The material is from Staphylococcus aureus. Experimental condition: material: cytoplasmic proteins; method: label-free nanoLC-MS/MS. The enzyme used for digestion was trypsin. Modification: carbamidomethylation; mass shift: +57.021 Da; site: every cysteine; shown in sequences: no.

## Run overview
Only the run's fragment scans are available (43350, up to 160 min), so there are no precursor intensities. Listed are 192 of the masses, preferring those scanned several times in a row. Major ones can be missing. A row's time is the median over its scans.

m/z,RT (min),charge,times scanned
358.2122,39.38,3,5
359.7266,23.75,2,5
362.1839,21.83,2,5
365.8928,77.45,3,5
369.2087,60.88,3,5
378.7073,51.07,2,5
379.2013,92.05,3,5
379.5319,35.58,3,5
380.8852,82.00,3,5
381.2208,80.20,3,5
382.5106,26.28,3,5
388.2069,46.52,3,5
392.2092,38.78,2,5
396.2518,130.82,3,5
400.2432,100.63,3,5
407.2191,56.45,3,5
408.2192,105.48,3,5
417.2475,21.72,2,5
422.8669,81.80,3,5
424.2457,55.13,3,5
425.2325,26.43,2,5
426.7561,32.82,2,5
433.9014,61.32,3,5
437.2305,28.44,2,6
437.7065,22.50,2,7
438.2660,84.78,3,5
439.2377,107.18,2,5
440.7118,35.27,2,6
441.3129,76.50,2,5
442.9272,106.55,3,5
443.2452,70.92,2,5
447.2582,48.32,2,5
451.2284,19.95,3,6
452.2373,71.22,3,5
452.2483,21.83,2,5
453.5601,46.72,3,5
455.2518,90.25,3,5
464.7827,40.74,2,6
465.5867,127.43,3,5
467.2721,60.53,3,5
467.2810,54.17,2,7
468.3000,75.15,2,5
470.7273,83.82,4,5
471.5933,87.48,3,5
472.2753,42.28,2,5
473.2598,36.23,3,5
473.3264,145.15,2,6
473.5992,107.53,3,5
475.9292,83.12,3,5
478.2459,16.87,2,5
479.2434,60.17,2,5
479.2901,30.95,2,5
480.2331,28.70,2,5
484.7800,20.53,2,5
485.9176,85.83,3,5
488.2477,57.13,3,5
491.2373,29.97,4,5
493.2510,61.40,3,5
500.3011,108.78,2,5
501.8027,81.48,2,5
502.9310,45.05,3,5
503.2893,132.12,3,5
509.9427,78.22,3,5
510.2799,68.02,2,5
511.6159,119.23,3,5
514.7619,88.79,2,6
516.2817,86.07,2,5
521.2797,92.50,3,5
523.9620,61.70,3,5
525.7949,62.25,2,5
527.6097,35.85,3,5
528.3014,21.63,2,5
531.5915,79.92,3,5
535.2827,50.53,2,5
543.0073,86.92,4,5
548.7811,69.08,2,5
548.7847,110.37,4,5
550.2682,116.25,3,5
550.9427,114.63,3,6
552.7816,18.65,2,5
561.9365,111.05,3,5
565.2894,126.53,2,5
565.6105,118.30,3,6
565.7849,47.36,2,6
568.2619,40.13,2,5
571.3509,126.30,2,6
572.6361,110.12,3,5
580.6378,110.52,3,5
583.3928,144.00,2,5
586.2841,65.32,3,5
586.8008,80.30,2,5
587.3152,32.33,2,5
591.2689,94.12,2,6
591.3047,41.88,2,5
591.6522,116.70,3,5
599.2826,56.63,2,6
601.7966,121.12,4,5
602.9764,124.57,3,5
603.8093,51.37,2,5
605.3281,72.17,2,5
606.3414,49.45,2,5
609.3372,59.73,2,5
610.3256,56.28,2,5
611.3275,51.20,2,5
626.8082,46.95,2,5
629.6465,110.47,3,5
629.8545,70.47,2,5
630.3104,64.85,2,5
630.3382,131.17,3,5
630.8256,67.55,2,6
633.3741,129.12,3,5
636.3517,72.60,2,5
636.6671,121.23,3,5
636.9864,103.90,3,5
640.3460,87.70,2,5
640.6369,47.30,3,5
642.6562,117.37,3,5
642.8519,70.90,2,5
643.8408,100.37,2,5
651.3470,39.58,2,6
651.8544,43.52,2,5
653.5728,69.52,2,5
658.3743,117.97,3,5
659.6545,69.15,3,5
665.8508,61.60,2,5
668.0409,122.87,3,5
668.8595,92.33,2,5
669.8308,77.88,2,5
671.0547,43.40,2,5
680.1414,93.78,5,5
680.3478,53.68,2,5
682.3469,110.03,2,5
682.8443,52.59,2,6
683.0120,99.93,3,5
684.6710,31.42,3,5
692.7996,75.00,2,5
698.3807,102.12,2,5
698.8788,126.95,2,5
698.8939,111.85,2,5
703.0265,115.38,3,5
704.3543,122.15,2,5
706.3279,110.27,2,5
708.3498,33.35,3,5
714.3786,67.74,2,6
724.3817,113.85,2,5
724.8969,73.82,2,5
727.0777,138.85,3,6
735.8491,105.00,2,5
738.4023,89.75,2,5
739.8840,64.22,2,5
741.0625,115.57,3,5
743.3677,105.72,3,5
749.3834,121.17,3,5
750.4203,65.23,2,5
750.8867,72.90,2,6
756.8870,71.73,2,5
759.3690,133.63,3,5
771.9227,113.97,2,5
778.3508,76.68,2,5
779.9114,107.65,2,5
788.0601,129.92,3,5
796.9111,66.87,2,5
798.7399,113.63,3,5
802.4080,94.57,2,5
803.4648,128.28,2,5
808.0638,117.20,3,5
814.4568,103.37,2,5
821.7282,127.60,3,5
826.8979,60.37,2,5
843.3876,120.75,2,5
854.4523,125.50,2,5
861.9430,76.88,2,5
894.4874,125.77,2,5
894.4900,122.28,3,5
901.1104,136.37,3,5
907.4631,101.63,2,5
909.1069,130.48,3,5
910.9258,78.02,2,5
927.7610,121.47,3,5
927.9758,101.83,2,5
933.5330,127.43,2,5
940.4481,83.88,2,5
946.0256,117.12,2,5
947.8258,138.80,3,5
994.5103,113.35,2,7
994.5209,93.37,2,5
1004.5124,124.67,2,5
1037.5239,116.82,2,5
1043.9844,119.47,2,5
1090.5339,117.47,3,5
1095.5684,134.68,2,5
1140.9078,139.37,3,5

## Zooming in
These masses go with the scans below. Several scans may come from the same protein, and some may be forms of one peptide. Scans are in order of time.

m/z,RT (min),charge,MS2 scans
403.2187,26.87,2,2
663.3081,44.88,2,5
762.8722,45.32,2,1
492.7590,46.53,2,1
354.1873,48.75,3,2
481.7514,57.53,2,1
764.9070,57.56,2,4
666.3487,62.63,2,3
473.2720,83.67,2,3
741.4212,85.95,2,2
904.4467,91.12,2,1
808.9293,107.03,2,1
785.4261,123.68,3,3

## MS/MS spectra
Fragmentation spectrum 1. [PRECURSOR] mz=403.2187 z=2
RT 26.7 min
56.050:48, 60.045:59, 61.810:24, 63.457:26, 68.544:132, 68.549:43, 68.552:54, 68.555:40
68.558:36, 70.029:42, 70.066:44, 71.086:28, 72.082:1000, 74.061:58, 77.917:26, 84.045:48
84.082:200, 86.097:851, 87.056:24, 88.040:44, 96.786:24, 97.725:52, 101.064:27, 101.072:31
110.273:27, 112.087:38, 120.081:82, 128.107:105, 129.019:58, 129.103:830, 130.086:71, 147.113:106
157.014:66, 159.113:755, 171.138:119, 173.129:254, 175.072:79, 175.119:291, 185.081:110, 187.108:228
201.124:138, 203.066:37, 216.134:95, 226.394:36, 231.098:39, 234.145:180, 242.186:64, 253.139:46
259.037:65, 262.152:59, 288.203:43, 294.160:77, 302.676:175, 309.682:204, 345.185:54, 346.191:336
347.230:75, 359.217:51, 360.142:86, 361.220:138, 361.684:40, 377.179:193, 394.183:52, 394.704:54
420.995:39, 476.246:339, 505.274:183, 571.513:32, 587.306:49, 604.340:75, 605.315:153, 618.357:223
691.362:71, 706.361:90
Peptide candidates:
1. VTEEISK, probability 0.98
Protein: Multifunctional fusion protein (secD, A0A8G2HXI3)
Marked peaks:
ion	m/z
y1+	147.113
y2+	234.145
y3+	347.230
y5+	605.315
y6+	706.361
b2+	201.124
y1-H2O+	129.103
y1-NH3+	130.086
y2-H2O+	216.134
y5-H2O+	587.306
y5-H2O++	294.160
a2+	173.129
parent-NH3++	394.704
internal TEE	360.142
S immonium	60.045
V immonium	72.082
T immonium	74.061
E-H2O immonium	84.045
K-NH3 immonium	84.082
L/I immonium	86.097

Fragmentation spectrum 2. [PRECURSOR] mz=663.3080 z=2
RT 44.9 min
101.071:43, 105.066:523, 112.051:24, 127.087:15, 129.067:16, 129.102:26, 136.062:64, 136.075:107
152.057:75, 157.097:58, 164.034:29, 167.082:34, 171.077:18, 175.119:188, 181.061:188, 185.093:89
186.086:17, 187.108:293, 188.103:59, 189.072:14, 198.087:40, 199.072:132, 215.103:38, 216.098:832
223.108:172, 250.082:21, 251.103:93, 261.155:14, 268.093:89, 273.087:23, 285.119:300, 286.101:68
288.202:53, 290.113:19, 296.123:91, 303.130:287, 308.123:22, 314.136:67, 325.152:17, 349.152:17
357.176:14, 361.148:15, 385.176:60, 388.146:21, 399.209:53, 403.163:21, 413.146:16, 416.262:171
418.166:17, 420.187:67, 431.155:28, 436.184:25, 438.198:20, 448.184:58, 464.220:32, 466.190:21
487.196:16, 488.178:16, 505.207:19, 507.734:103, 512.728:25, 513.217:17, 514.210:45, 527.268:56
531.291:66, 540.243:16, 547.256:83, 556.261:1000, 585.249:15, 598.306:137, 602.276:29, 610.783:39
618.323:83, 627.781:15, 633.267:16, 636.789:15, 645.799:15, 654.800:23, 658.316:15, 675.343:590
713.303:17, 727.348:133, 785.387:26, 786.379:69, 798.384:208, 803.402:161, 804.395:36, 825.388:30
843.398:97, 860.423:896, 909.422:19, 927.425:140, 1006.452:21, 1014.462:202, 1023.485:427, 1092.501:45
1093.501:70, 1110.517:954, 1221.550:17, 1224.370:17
Peptide candidates:
1. SQSYGQGSDQIR, probability 0.99
Protein: Type VII secretion system extracellular protein A (esxA, Q99WU4)
Marked peaks:
ion	m/z
y1+	175.119
y2+	288.202
y3+	416.262
y4+	531.291
y5+	618.323
y6+	675.343
y7+	803.402
y8+	860.423
y9+	1023.485
y10+	1110.517
b2+	216.098
b3+	303.130
b4+	466.190
y6-NH3+	658.316
y7-H2O+	785.387
y7-NH3+	786.379
y8-NH3+	843.398
y9-NH3+	1006.452
y10-H2O+	1092.501
y10-NH3+	1093.501
y11-NH3+	1221.550
y11-H2O++	610.783
b2-H2O+	198.087
b2-NH3+	199.072
b3-H2O+	285.119
b3-NH3+	286.101
b4-H2O+	448.184
b5-H2O+	505.207
b6-H2O+	633.267
a2+	188.103
a4+	438.198
parent-NH3++	654.800
internal GQ	186.086
internal SY-CO	223.108
internal SY	251.103
internal SYG-H2O	290.113
internal SYG	308.123
internal YGQ	349.152
internal DQI	357.176
internal QGSD	388.146
internal QSYG	436.184
Q immonium	101.071
Y immonium	136.075
Further peaks fit a co-eluting peptide: DVPSEAEAQSHR, charge 2, m/z 663.31; its peaks: b2+ 215.103, y3+ 399.209, y4+ 527.268, y5+ 598.306, y6+ 727.348, y7+ 798.384, y8+ 927.425, y9+ 1014.462

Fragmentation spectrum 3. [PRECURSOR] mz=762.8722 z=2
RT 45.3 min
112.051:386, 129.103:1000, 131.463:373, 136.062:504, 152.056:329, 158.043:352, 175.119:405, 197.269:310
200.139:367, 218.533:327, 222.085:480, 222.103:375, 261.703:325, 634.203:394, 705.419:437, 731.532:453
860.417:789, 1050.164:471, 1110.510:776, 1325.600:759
Against scan 2, this peptide measures about 199.13 Da heavier. The peaks in common include scan 2's y1+, y8+ and y10+.
Peptide candidates:
1. AKSQSYGQGSDQIR, probability 0.90
Protein: Type VII secretion system extracellular protein A (esxA, Q99WU4)
Marked peaks:
ion	m/z
y1+	175.119
y8+	860.417
y10+	1110.510
y12+	1325.600
b2+	200.139

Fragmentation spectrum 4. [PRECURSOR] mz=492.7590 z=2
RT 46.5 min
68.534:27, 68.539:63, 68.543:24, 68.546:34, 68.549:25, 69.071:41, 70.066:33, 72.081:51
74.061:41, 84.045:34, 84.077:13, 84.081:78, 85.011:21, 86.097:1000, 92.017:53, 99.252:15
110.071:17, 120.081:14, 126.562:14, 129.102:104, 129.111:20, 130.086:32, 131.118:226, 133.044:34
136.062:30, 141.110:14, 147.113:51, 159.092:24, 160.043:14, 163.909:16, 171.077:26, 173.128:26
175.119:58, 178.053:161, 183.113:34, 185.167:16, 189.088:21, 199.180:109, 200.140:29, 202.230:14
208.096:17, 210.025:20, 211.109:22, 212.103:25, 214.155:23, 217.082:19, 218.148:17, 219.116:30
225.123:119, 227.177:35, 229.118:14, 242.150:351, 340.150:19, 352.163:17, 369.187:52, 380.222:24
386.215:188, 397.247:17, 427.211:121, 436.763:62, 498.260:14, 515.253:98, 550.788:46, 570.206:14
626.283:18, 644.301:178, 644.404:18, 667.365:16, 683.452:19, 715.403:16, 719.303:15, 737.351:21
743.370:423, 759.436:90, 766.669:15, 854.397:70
Peptide candidates:
1. IQVEEPNR, probability 0.99
Protein: Multifunctional fusion protein (secD, A0A8G2HXI3)
Marked peaks:
ion	m/z
y1+	175.119
y3+	386.215
y4+	515.253
y5+	644.301
y6+	743.370
b2+	242.150
y3-NH3+	369.187
y7-NH3+	854.397
y7-H2O++	427.211
b2-NH3+	225.123
a2+	214.155
internal VE-H2O	211.109
internal PN	212.103
internal VE	229.118
P immonium	70.066
V immonium	72.081
E-H2O immonium	84.045
L/I immonium	86.097

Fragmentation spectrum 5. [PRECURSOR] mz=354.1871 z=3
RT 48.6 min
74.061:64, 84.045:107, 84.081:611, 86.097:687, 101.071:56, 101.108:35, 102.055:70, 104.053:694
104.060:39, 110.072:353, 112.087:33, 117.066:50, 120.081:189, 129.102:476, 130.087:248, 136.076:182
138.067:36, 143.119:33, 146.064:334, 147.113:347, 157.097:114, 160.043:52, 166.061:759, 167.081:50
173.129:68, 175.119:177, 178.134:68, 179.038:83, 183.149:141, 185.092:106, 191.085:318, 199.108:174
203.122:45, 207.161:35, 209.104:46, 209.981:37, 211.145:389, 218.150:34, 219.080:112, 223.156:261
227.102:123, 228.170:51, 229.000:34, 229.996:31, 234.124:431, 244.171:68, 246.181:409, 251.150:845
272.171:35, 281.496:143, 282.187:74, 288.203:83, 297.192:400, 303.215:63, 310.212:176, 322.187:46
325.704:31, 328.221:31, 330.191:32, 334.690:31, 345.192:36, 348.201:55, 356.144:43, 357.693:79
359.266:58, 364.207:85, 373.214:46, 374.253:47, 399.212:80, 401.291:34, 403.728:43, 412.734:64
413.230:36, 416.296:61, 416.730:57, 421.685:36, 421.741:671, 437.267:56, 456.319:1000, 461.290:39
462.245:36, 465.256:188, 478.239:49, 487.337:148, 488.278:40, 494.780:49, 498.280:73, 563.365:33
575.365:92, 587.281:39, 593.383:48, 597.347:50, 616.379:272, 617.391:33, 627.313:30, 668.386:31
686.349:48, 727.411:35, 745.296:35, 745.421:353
Peptide candidates:
1. MSPEEIRAK, probability 0.99
Protein: Type VII secretion system extracellular protein A (esxA, Q99WU4)
Marked peaks:
ion	m/z
y1+	147.113
y1++	74.061
y2+	218.150
y3+	374.253
y4+	487.337
y4++	244.171
y5+	616.379
y6+	745.421
y6++	373.214
y7++	421.741
y7+++	281.496
y8++	465.256
b2+	219.080
y1-H2O+	129.102
y1-NH3+	130.087
y6-H2O+	727.411
y6-H2O++	364.207
y7-H2O++	412.734
y7-NH3++	413.230
a2+	191.085
internal PEE	356.144
E-H2O immonium	84.045
K-NH3 immonium	84.081
L/I immonium	86.097
K immonium	101.108
E immonium	102.055
M immonium	104.053
R-NH3 immonium	112.087

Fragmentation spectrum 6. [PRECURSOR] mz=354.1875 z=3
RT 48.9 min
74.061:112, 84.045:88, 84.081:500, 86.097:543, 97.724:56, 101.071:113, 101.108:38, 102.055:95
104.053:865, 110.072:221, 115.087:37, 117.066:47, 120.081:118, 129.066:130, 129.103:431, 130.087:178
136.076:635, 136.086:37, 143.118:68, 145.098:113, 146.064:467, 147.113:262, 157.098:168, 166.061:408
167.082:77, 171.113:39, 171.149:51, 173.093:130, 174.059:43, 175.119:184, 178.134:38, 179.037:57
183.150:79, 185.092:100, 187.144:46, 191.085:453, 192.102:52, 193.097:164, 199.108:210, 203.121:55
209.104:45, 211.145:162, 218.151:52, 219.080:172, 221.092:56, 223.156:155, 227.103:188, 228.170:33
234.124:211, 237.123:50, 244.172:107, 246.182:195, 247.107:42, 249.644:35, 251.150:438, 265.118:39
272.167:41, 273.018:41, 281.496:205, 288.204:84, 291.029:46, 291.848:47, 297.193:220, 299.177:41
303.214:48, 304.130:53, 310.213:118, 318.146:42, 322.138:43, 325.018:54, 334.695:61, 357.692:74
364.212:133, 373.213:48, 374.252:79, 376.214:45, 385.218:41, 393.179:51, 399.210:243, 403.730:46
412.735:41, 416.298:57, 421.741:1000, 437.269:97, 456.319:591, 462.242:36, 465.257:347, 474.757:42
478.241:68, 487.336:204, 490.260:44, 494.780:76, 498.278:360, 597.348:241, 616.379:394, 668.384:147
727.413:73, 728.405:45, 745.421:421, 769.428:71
Same precursor as scan 5 and at about the same time. Recurring here: that scan's y4+, y4++, y5+, y6+, y6++, y7++, y7+++ and y8++.
Peptide candidates:
1. MSPEEIRAK, probability 0.99
Protein: Type VII secretion system extracellular protein A (esxA, Q99WU4)
Marked peaks:
ion	m/z
y1+	147.113
y1++	74.061
y2+	218.151
y3+	374.252
y4+	487.336
y4++	244.172
y5+	616.379
y6+	745.421
y6++	373.213
y7++	421.741
y7+++	281.496
y8++	465.257
b2+	219.080
y1-H2O+	129.103
y1-NH3+	130.087
y6-H2O+	727.413
y6-H2O++	364.212
y7-H2O++	412.735
a2+	191.085
E-H2O immonium	84.045
K-NH3 immonium	84.081
L/I immonium	86.097
K immonium	101.108
E immonium	102.055
M immonium	104.053
Further peaks fit a co-eluting peptide: AGYTAVVSHR, charge 3, m/z 354.19; its peaks: b2+ 129.066, y1+ 175.119, b4+ 393.179, y3+ 399.210, y4+ 498.278, y5+ 597.348, y6+ 668.384, y7+ 769.428

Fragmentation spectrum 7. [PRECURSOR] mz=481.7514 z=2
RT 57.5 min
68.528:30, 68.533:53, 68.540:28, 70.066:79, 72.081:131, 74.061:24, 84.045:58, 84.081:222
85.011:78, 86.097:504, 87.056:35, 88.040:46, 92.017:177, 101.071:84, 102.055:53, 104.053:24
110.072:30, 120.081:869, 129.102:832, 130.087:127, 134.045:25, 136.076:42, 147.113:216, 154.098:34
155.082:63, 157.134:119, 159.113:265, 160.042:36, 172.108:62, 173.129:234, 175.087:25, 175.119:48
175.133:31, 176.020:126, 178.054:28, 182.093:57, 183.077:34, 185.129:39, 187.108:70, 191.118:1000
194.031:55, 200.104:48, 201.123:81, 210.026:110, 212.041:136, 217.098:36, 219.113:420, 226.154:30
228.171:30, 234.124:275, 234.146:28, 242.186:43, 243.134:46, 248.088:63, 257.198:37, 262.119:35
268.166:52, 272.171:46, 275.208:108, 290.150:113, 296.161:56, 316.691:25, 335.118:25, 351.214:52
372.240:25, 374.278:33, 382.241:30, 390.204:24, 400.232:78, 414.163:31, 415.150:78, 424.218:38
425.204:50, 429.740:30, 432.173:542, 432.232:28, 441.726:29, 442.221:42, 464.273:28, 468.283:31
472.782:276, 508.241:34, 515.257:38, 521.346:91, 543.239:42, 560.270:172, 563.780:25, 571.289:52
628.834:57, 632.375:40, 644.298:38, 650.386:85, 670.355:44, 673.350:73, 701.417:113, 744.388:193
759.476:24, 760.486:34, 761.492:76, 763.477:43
Peptide candidates:
1. AFAIKPSND, probability 0.99
Protein: Metal-dependent hydrolase (TMSFP482_03210, A0A5S9I389)
Marked peaks:
ion	m/z
y1+	134.045
y2+	248.088
y3+	335.118
y4+	432.173
y5+	560.270
y6+	673.350
y7+	744.388
b2+	219.113
b3+	290.150
y4-H2O+	414.163
y4-NH3+	415.150
y5-NH3+	543.239
a2+	191.118
P immonium	70.066
K-NH3 immonium	84.081
L/I immonium	86.097
N immonium	87.056
D immonium	88.040
F immonium	120.081
Further peaks fit a co-eluting peptide: QAIEFVKK, charge 2, m/z 481.79; its peaks: y1+ 147.113, b2+ 200.104, y2+ 275.208, y3+ 374.278, y4+ 521.346, y5+ 650.386, y6+ 763.477

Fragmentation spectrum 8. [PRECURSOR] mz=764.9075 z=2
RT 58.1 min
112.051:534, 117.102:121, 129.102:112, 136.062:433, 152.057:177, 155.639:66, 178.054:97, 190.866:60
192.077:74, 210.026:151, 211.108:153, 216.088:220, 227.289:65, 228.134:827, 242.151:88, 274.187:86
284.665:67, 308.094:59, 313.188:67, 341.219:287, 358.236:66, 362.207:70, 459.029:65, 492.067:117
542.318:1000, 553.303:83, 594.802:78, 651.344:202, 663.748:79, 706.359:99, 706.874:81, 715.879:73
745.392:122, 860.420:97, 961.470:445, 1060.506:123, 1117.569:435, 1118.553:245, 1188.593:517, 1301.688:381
Peptide candidates:
1. VQLAGVTDQNEARK, probability 0.90
Protein: Multifunctional fusion protein (secD, A0A8G2HXI3)
Marked peaks:
ion	m/z
y6+	745.392
y7+	860.420
y8+	961.470
y10+	1117.569
y11+	1188.593
y11++	594.802
y12+	1301.688
y12++	651.344
b2+	228.134
b3+	341.219
y1-H2O+	129.102
b2-NH3+	211.108
internal QL	242.151
internal QLA	313.188

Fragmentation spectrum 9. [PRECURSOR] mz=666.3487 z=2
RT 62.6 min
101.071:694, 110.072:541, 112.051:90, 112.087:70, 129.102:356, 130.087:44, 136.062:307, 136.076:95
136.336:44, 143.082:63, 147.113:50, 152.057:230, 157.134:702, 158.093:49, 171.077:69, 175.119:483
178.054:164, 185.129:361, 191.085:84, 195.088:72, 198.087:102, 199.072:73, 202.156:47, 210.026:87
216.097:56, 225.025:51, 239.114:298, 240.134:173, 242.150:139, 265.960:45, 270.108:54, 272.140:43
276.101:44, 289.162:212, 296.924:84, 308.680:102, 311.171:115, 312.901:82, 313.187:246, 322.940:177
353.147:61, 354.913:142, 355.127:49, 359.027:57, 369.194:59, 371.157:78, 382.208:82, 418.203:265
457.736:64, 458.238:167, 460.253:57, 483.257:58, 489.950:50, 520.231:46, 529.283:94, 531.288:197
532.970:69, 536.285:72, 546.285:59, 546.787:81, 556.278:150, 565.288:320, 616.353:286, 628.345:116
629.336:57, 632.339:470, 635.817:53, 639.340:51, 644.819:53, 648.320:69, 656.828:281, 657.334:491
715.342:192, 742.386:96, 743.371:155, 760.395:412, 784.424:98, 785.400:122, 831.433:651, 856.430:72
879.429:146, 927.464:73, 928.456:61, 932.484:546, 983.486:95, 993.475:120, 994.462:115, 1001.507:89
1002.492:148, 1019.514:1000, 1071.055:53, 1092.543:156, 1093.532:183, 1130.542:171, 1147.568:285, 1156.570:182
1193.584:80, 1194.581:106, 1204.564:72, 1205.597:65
Peptide candidates:
1. ALQSTAQTLENR, probability 0.99
Protein: Multifunctional fusion protein (secD, A0A8G2HXI3)
Marked peaks:
ion	m/z
y1+	175.119
y2+	289.162
y3+	418.203
y4+	531.288
y5+	632.339
y6+	760.395
y7+	831.433
y8+	932.484
y9+	1019.514
y10+	1147.568
b2+	185.129
b3+	313.187
y1-NH3+	158.093
y6-H2O+	742.386
y6-NH3+	743.371
y8-H2O++	457.736
y9-H2O+	1001.507
y9-NH3+	1002.492
y10-NH3+	1130.542
y10-H2O++	565.288
b4-H2O+	382.208
b5-H2O+	483.257
a2+	157.134
internal QS-H2O	198.087
internal QS	216.097
internal LQ	242.150
Q immonium	101.071
R-NH3 immonium	112.087

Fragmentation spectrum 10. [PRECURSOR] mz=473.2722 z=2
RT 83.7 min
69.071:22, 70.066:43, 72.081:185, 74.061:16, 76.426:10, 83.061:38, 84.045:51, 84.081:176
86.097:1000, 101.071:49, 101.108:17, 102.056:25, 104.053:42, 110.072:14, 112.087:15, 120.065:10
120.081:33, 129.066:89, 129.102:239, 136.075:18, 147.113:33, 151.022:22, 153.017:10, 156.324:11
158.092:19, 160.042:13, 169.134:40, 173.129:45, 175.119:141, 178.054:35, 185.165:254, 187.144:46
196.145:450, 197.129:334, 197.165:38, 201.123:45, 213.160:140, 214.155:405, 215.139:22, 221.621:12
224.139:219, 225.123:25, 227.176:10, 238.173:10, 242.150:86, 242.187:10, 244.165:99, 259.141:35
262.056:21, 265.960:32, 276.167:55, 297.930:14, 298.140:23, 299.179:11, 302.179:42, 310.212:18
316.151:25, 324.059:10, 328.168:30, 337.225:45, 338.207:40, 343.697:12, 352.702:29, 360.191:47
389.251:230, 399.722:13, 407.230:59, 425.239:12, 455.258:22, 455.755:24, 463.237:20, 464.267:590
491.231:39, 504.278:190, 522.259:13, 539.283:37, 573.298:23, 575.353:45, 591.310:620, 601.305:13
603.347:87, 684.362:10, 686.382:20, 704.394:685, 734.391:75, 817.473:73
Peptide candidates:
1. QILSDLTR, probability 0.99
Protein: Type VII secretion system extracellular protein A (esxA, Q99WU4)
Marked peaks:
ion	m/z
y1+	175.119
y2+	276.167
y3+	389.251
y4+	504.278
y5+	591.310
y6+	704.394
y6++	352.702
y7+	817.473
b2+	242.150
y1-NH3+	158.092
y2-NH3+	259.141
y5-H2O+	573.298
y6-H2O+	686.382
y6-H2O++	343.697
b2-H2O+	224.139
b2-NH3+	225.123
b3-H2O+	337.225
b3-NH3+	338.207
b4-NH3+	425.239
b5-H2O+	539.283
a1+	101.071
a2+	214.155
parent-H2O++	464.267
internal LS-CO	173.129
internal LT-CO	187.144
internal LT-H2O	197.129
internal LS	201.123
internal LT	215.139
internal IL	227.176
internal LSD-H2O	298.140
internal LSD	316.151
T immonium	74.061
Q-NH3 immonium	84.045
L/I immonium	86.097
R-NH3 immonium	112.087

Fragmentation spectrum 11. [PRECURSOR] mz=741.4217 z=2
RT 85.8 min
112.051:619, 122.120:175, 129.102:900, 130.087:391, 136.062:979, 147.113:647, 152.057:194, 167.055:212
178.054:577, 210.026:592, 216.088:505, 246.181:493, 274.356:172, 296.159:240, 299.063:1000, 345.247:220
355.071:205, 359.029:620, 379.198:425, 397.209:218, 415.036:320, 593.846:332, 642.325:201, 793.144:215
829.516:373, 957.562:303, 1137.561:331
Peptide candidates:
1. (pyro)-QAITQQKVEQVVK, probability 0.99
Protein: Multifunctional fusion protein (secD, A0A8G2HXI3)
Marked peaks:
ion	m/z
y1+	147.113
y2+	246.181
y3+	345.247
y7+	829.516
y8+	957.562
y10++	593.846
b3+	296.159
b4+	397.209
y1-H2O+	129.102
y1-NH3+	130.087
b4-H2O+	379.198

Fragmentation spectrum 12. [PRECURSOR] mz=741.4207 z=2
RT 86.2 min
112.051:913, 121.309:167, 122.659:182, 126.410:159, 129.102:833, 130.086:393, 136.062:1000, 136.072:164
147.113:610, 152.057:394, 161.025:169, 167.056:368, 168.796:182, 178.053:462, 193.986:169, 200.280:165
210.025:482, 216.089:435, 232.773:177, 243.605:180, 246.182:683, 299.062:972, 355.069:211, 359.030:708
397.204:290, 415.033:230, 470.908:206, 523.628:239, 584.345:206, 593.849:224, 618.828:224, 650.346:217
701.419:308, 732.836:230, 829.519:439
The same precursor as scan 11 and at about the same time. The peaks in common include scan 11's b4+, y1+, y2+, y7+ and y10++.
Peptide candidates:
1. (pyro)-QAITQQKVEQVVK, probability 0.99
Protein: Multifunctional fusion protein (secD, A0A8G2HXI3)
Marked peaks:
ion	m/z
y1+	147.113
y2+	246.182
y6+	701.419
y7+	829.519
y10++	593.849
b4+	397.204
b11++	618.828
y1-H2O+	129.102
y1-NH3+	130.086
y5-H2O+	584.345

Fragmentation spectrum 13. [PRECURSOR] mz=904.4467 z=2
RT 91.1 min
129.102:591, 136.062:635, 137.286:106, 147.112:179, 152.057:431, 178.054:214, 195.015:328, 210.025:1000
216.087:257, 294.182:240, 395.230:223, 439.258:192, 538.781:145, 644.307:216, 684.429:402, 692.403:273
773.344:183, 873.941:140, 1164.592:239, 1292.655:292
Peptide candidates:
1. (pyro)-QEFKQETNQPTVTFK, probability 0.99
Protein: Multifunctional fusion protein (secD, A0A8G2HXI3)
Marked peaks:
ion	m/z
y1+	147.112
y2+	294.182
y3+	395.230
y6+	692.403
y10+	1164.592
y11+	1292.655
b5+	644.307
b6+	773.344
y1-H2O+	129.102

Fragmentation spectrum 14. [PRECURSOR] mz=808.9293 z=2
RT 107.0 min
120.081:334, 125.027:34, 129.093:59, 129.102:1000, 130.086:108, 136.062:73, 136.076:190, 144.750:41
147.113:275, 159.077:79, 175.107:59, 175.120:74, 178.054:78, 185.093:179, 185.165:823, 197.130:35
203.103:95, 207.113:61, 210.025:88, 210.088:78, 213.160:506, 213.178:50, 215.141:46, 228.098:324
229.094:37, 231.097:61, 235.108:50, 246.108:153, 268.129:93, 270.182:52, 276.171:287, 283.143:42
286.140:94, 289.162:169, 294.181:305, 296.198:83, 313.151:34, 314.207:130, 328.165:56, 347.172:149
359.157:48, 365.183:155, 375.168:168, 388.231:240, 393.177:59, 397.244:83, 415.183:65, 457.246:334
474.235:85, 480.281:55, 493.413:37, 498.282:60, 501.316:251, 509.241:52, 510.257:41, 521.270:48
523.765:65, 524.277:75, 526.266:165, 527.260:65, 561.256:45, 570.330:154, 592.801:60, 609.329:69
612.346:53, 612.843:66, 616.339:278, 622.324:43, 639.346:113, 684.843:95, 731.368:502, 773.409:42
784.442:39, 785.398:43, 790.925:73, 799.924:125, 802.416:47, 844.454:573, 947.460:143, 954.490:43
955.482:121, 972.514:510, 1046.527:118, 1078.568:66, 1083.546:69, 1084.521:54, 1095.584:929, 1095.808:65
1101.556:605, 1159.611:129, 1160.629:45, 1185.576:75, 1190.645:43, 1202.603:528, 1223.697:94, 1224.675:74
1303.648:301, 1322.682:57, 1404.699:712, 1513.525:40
Peptide candidates:
1. VITTTEQIDDIVNR, probability 0.99
Protein: Multifunctional fusion protein (secD, A0A8G2HXI3)
Marked peaks:
ion	m/z
y1+	175.120
y2+	289.162
y3+	388.231
y4+	501.316
y5+	616.339
y6+	731.368
y7+	844.454
y8+	972.514
y9+	1101.556
y10+	1202.603
y11+	1303.648
y12+	1404.699
b2+	213.160
b3+	314.207
b7+	773.409
y8-NH3+	955.482
y9-H2O+	1083.546
y9-NH3+	1084.521
y10-NH3+	1185.576
y10-H2O++	592.801
b3-H2O+	296.198
b4-H2O+	397.244
a2+	185.165
parent-H2O++	799.924
internal TT-CO	175.107
internal TT-H2O	185.093
internal IT-H2O	197.130
internal TT	203.103
internal IT	215.141
internal TE	231.097
internal TEQ	359.157
Further peaks fit a co-eluting peptide: ASSFKPTNNVIYFK, charge 2, m/z 808.43; its peaks: y1+ 147.113, b2+ 159.077, b3+ 246.108, y2+ 294.181, b4+ 393.177, y3+ 457.246, b5+ 521.270, y4+ 570.330, b9+ 947.460, b10+ 1046.527, y9+ 1095.584, b11+ 1159.611, b12+ 1322.682

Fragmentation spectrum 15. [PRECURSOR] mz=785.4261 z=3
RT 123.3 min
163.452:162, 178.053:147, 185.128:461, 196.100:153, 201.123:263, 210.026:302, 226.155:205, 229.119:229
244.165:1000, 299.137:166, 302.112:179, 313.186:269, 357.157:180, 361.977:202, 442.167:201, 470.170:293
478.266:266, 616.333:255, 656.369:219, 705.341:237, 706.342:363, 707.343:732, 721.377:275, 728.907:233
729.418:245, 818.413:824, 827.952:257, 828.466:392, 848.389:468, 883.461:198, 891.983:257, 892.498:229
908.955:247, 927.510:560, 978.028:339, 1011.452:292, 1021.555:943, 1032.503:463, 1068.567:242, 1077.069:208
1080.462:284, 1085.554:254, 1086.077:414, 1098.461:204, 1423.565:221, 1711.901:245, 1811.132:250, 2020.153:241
Peptide candidates:
1. ALQSTAQTLENRVNVLGVSEPK, probability 0.90
Protein: Multifunctional fusion protein (secD, A0A8G2HXI3)
Marked peaks:
ion	m/z
y2+	244.165
y6+	616.333
y7+	729.418
y12++	656.369
y15++	827.952
y16++	891.983
y17++	927.510
y18++	978.028
y19++	1021.555
b2+	185.128
b3+	313.186
y2-H2O+	226.155
y16-NH3++	883.461
y20-NH3++	1077.069
Further peaks fit a co-eluting peptide: NRGYDIEYSQVDVPDQPSFK, charge 3, m/z 786.37; its peaks: y4+ 478.266, b7+ 848.389, b8+ 1011.452, y9+ 1032.503

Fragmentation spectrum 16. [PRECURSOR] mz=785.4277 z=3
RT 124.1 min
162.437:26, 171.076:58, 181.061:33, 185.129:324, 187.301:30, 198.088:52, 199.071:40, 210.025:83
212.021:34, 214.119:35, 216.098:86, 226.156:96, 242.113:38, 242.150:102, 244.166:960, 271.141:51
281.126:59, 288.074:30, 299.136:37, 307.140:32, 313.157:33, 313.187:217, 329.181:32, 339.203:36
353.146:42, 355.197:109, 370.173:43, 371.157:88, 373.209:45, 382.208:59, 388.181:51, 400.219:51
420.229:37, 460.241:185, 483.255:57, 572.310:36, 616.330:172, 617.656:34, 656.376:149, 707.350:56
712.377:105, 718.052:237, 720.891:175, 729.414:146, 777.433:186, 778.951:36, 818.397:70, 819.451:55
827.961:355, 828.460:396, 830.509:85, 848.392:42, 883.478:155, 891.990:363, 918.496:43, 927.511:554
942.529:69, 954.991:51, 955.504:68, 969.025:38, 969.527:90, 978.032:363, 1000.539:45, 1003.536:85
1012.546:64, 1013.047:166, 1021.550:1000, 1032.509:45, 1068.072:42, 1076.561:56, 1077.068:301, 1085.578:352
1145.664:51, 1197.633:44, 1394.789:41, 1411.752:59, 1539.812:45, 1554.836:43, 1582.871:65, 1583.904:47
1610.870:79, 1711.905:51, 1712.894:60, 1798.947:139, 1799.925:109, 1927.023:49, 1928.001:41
Same precursor as scan 15. Recurring here: scan 15's y6+, y7+, y12++, y15++, y16++, y17++, y18++ and y19++.
Peptide candidates:
1. ALQSTAQTLENRVNVLGVSEPK, probability 0.99
Protein: Multifunctional fusion protein (secD, A0A8G2HXI3)
Marked peaks:
ion	m/z
y2+	244.166
y3+	373.209
y4+	460.241
y6+	616.330
y7+	729.414
y9+	942.529
y12++	656.376
y13++	720.891
y14++	777.433
y15++	827.961
y16++	891.990
y17++	927.511
y18++	978.032
y19++	1021.550
y20++	1085.578
b2+	185.129
b3+	313.187
b4+	400.219
b6+	572.310
y2-H2O+	226.156
y3-H2O+	355.197
y15-NH3++	819.451
y16-NH3++	883.478
y17-H2O++	918.496
y18-H2O++	969.025
y18-NH3++	969.527
y19-H2O++	1012.546
y20-NH3++	1077.068
b4-H2O+	382.208
b5-H2O+	483.255
internal QS-H2O	198.088
internal VN	214.119
internal QS	216.098
internal LQ	242.150
internal LQS	329.181
internal QSTA	388.181
y15++ isotope	828.460

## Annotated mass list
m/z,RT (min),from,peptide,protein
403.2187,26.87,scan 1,VTEEISK,secD
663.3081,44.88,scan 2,SQSYGQGSDQIR,esxA
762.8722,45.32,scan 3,AKSQSYGQGSDQIR,esxA
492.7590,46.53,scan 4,IQVEEPNR,secD
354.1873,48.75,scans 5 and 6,MSPEEIRAK,esxA
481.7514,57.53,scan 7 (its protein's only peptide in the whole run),AFAIKPSND,Metal-dependent hydrolase (A0A5S9I389) (rests on one peptide)
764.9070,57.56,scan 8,VQLAGVTDQNEARK,secD
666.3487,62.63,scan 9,ALQSTAQTLENR,secD
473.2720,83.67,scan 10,QILSDLTR,esxA
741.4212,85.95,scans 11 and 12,(pyro)-QAITQQKVEQVVK,secD
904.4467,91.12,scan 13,(pyro)-QEFKQETNQPTVTFK,secD
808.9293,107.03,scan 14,VITTTEQIDDIVNR,secD
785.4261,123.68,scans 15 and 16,ALQSTAQTLENRVNVLGVSEPK,secD

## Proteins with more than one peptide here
- Scans 1, 4, 8, 9, 11, 12, 13, 14, 15 and 16: 8 peptides of Multifunctional fusion protein (secD, A0A8G2HXI3). These scans cover residues 61-90, 93-106, 137-151, 161-167, 498-510 and 658-671 of its 759 residues.
- Scans 2, 3, 5, 6 and 10: 4 peptides of Type VII secretion system extracellular protein A (esxA, Q99WU4). These scans cover residues 6-34 of its 97 residues.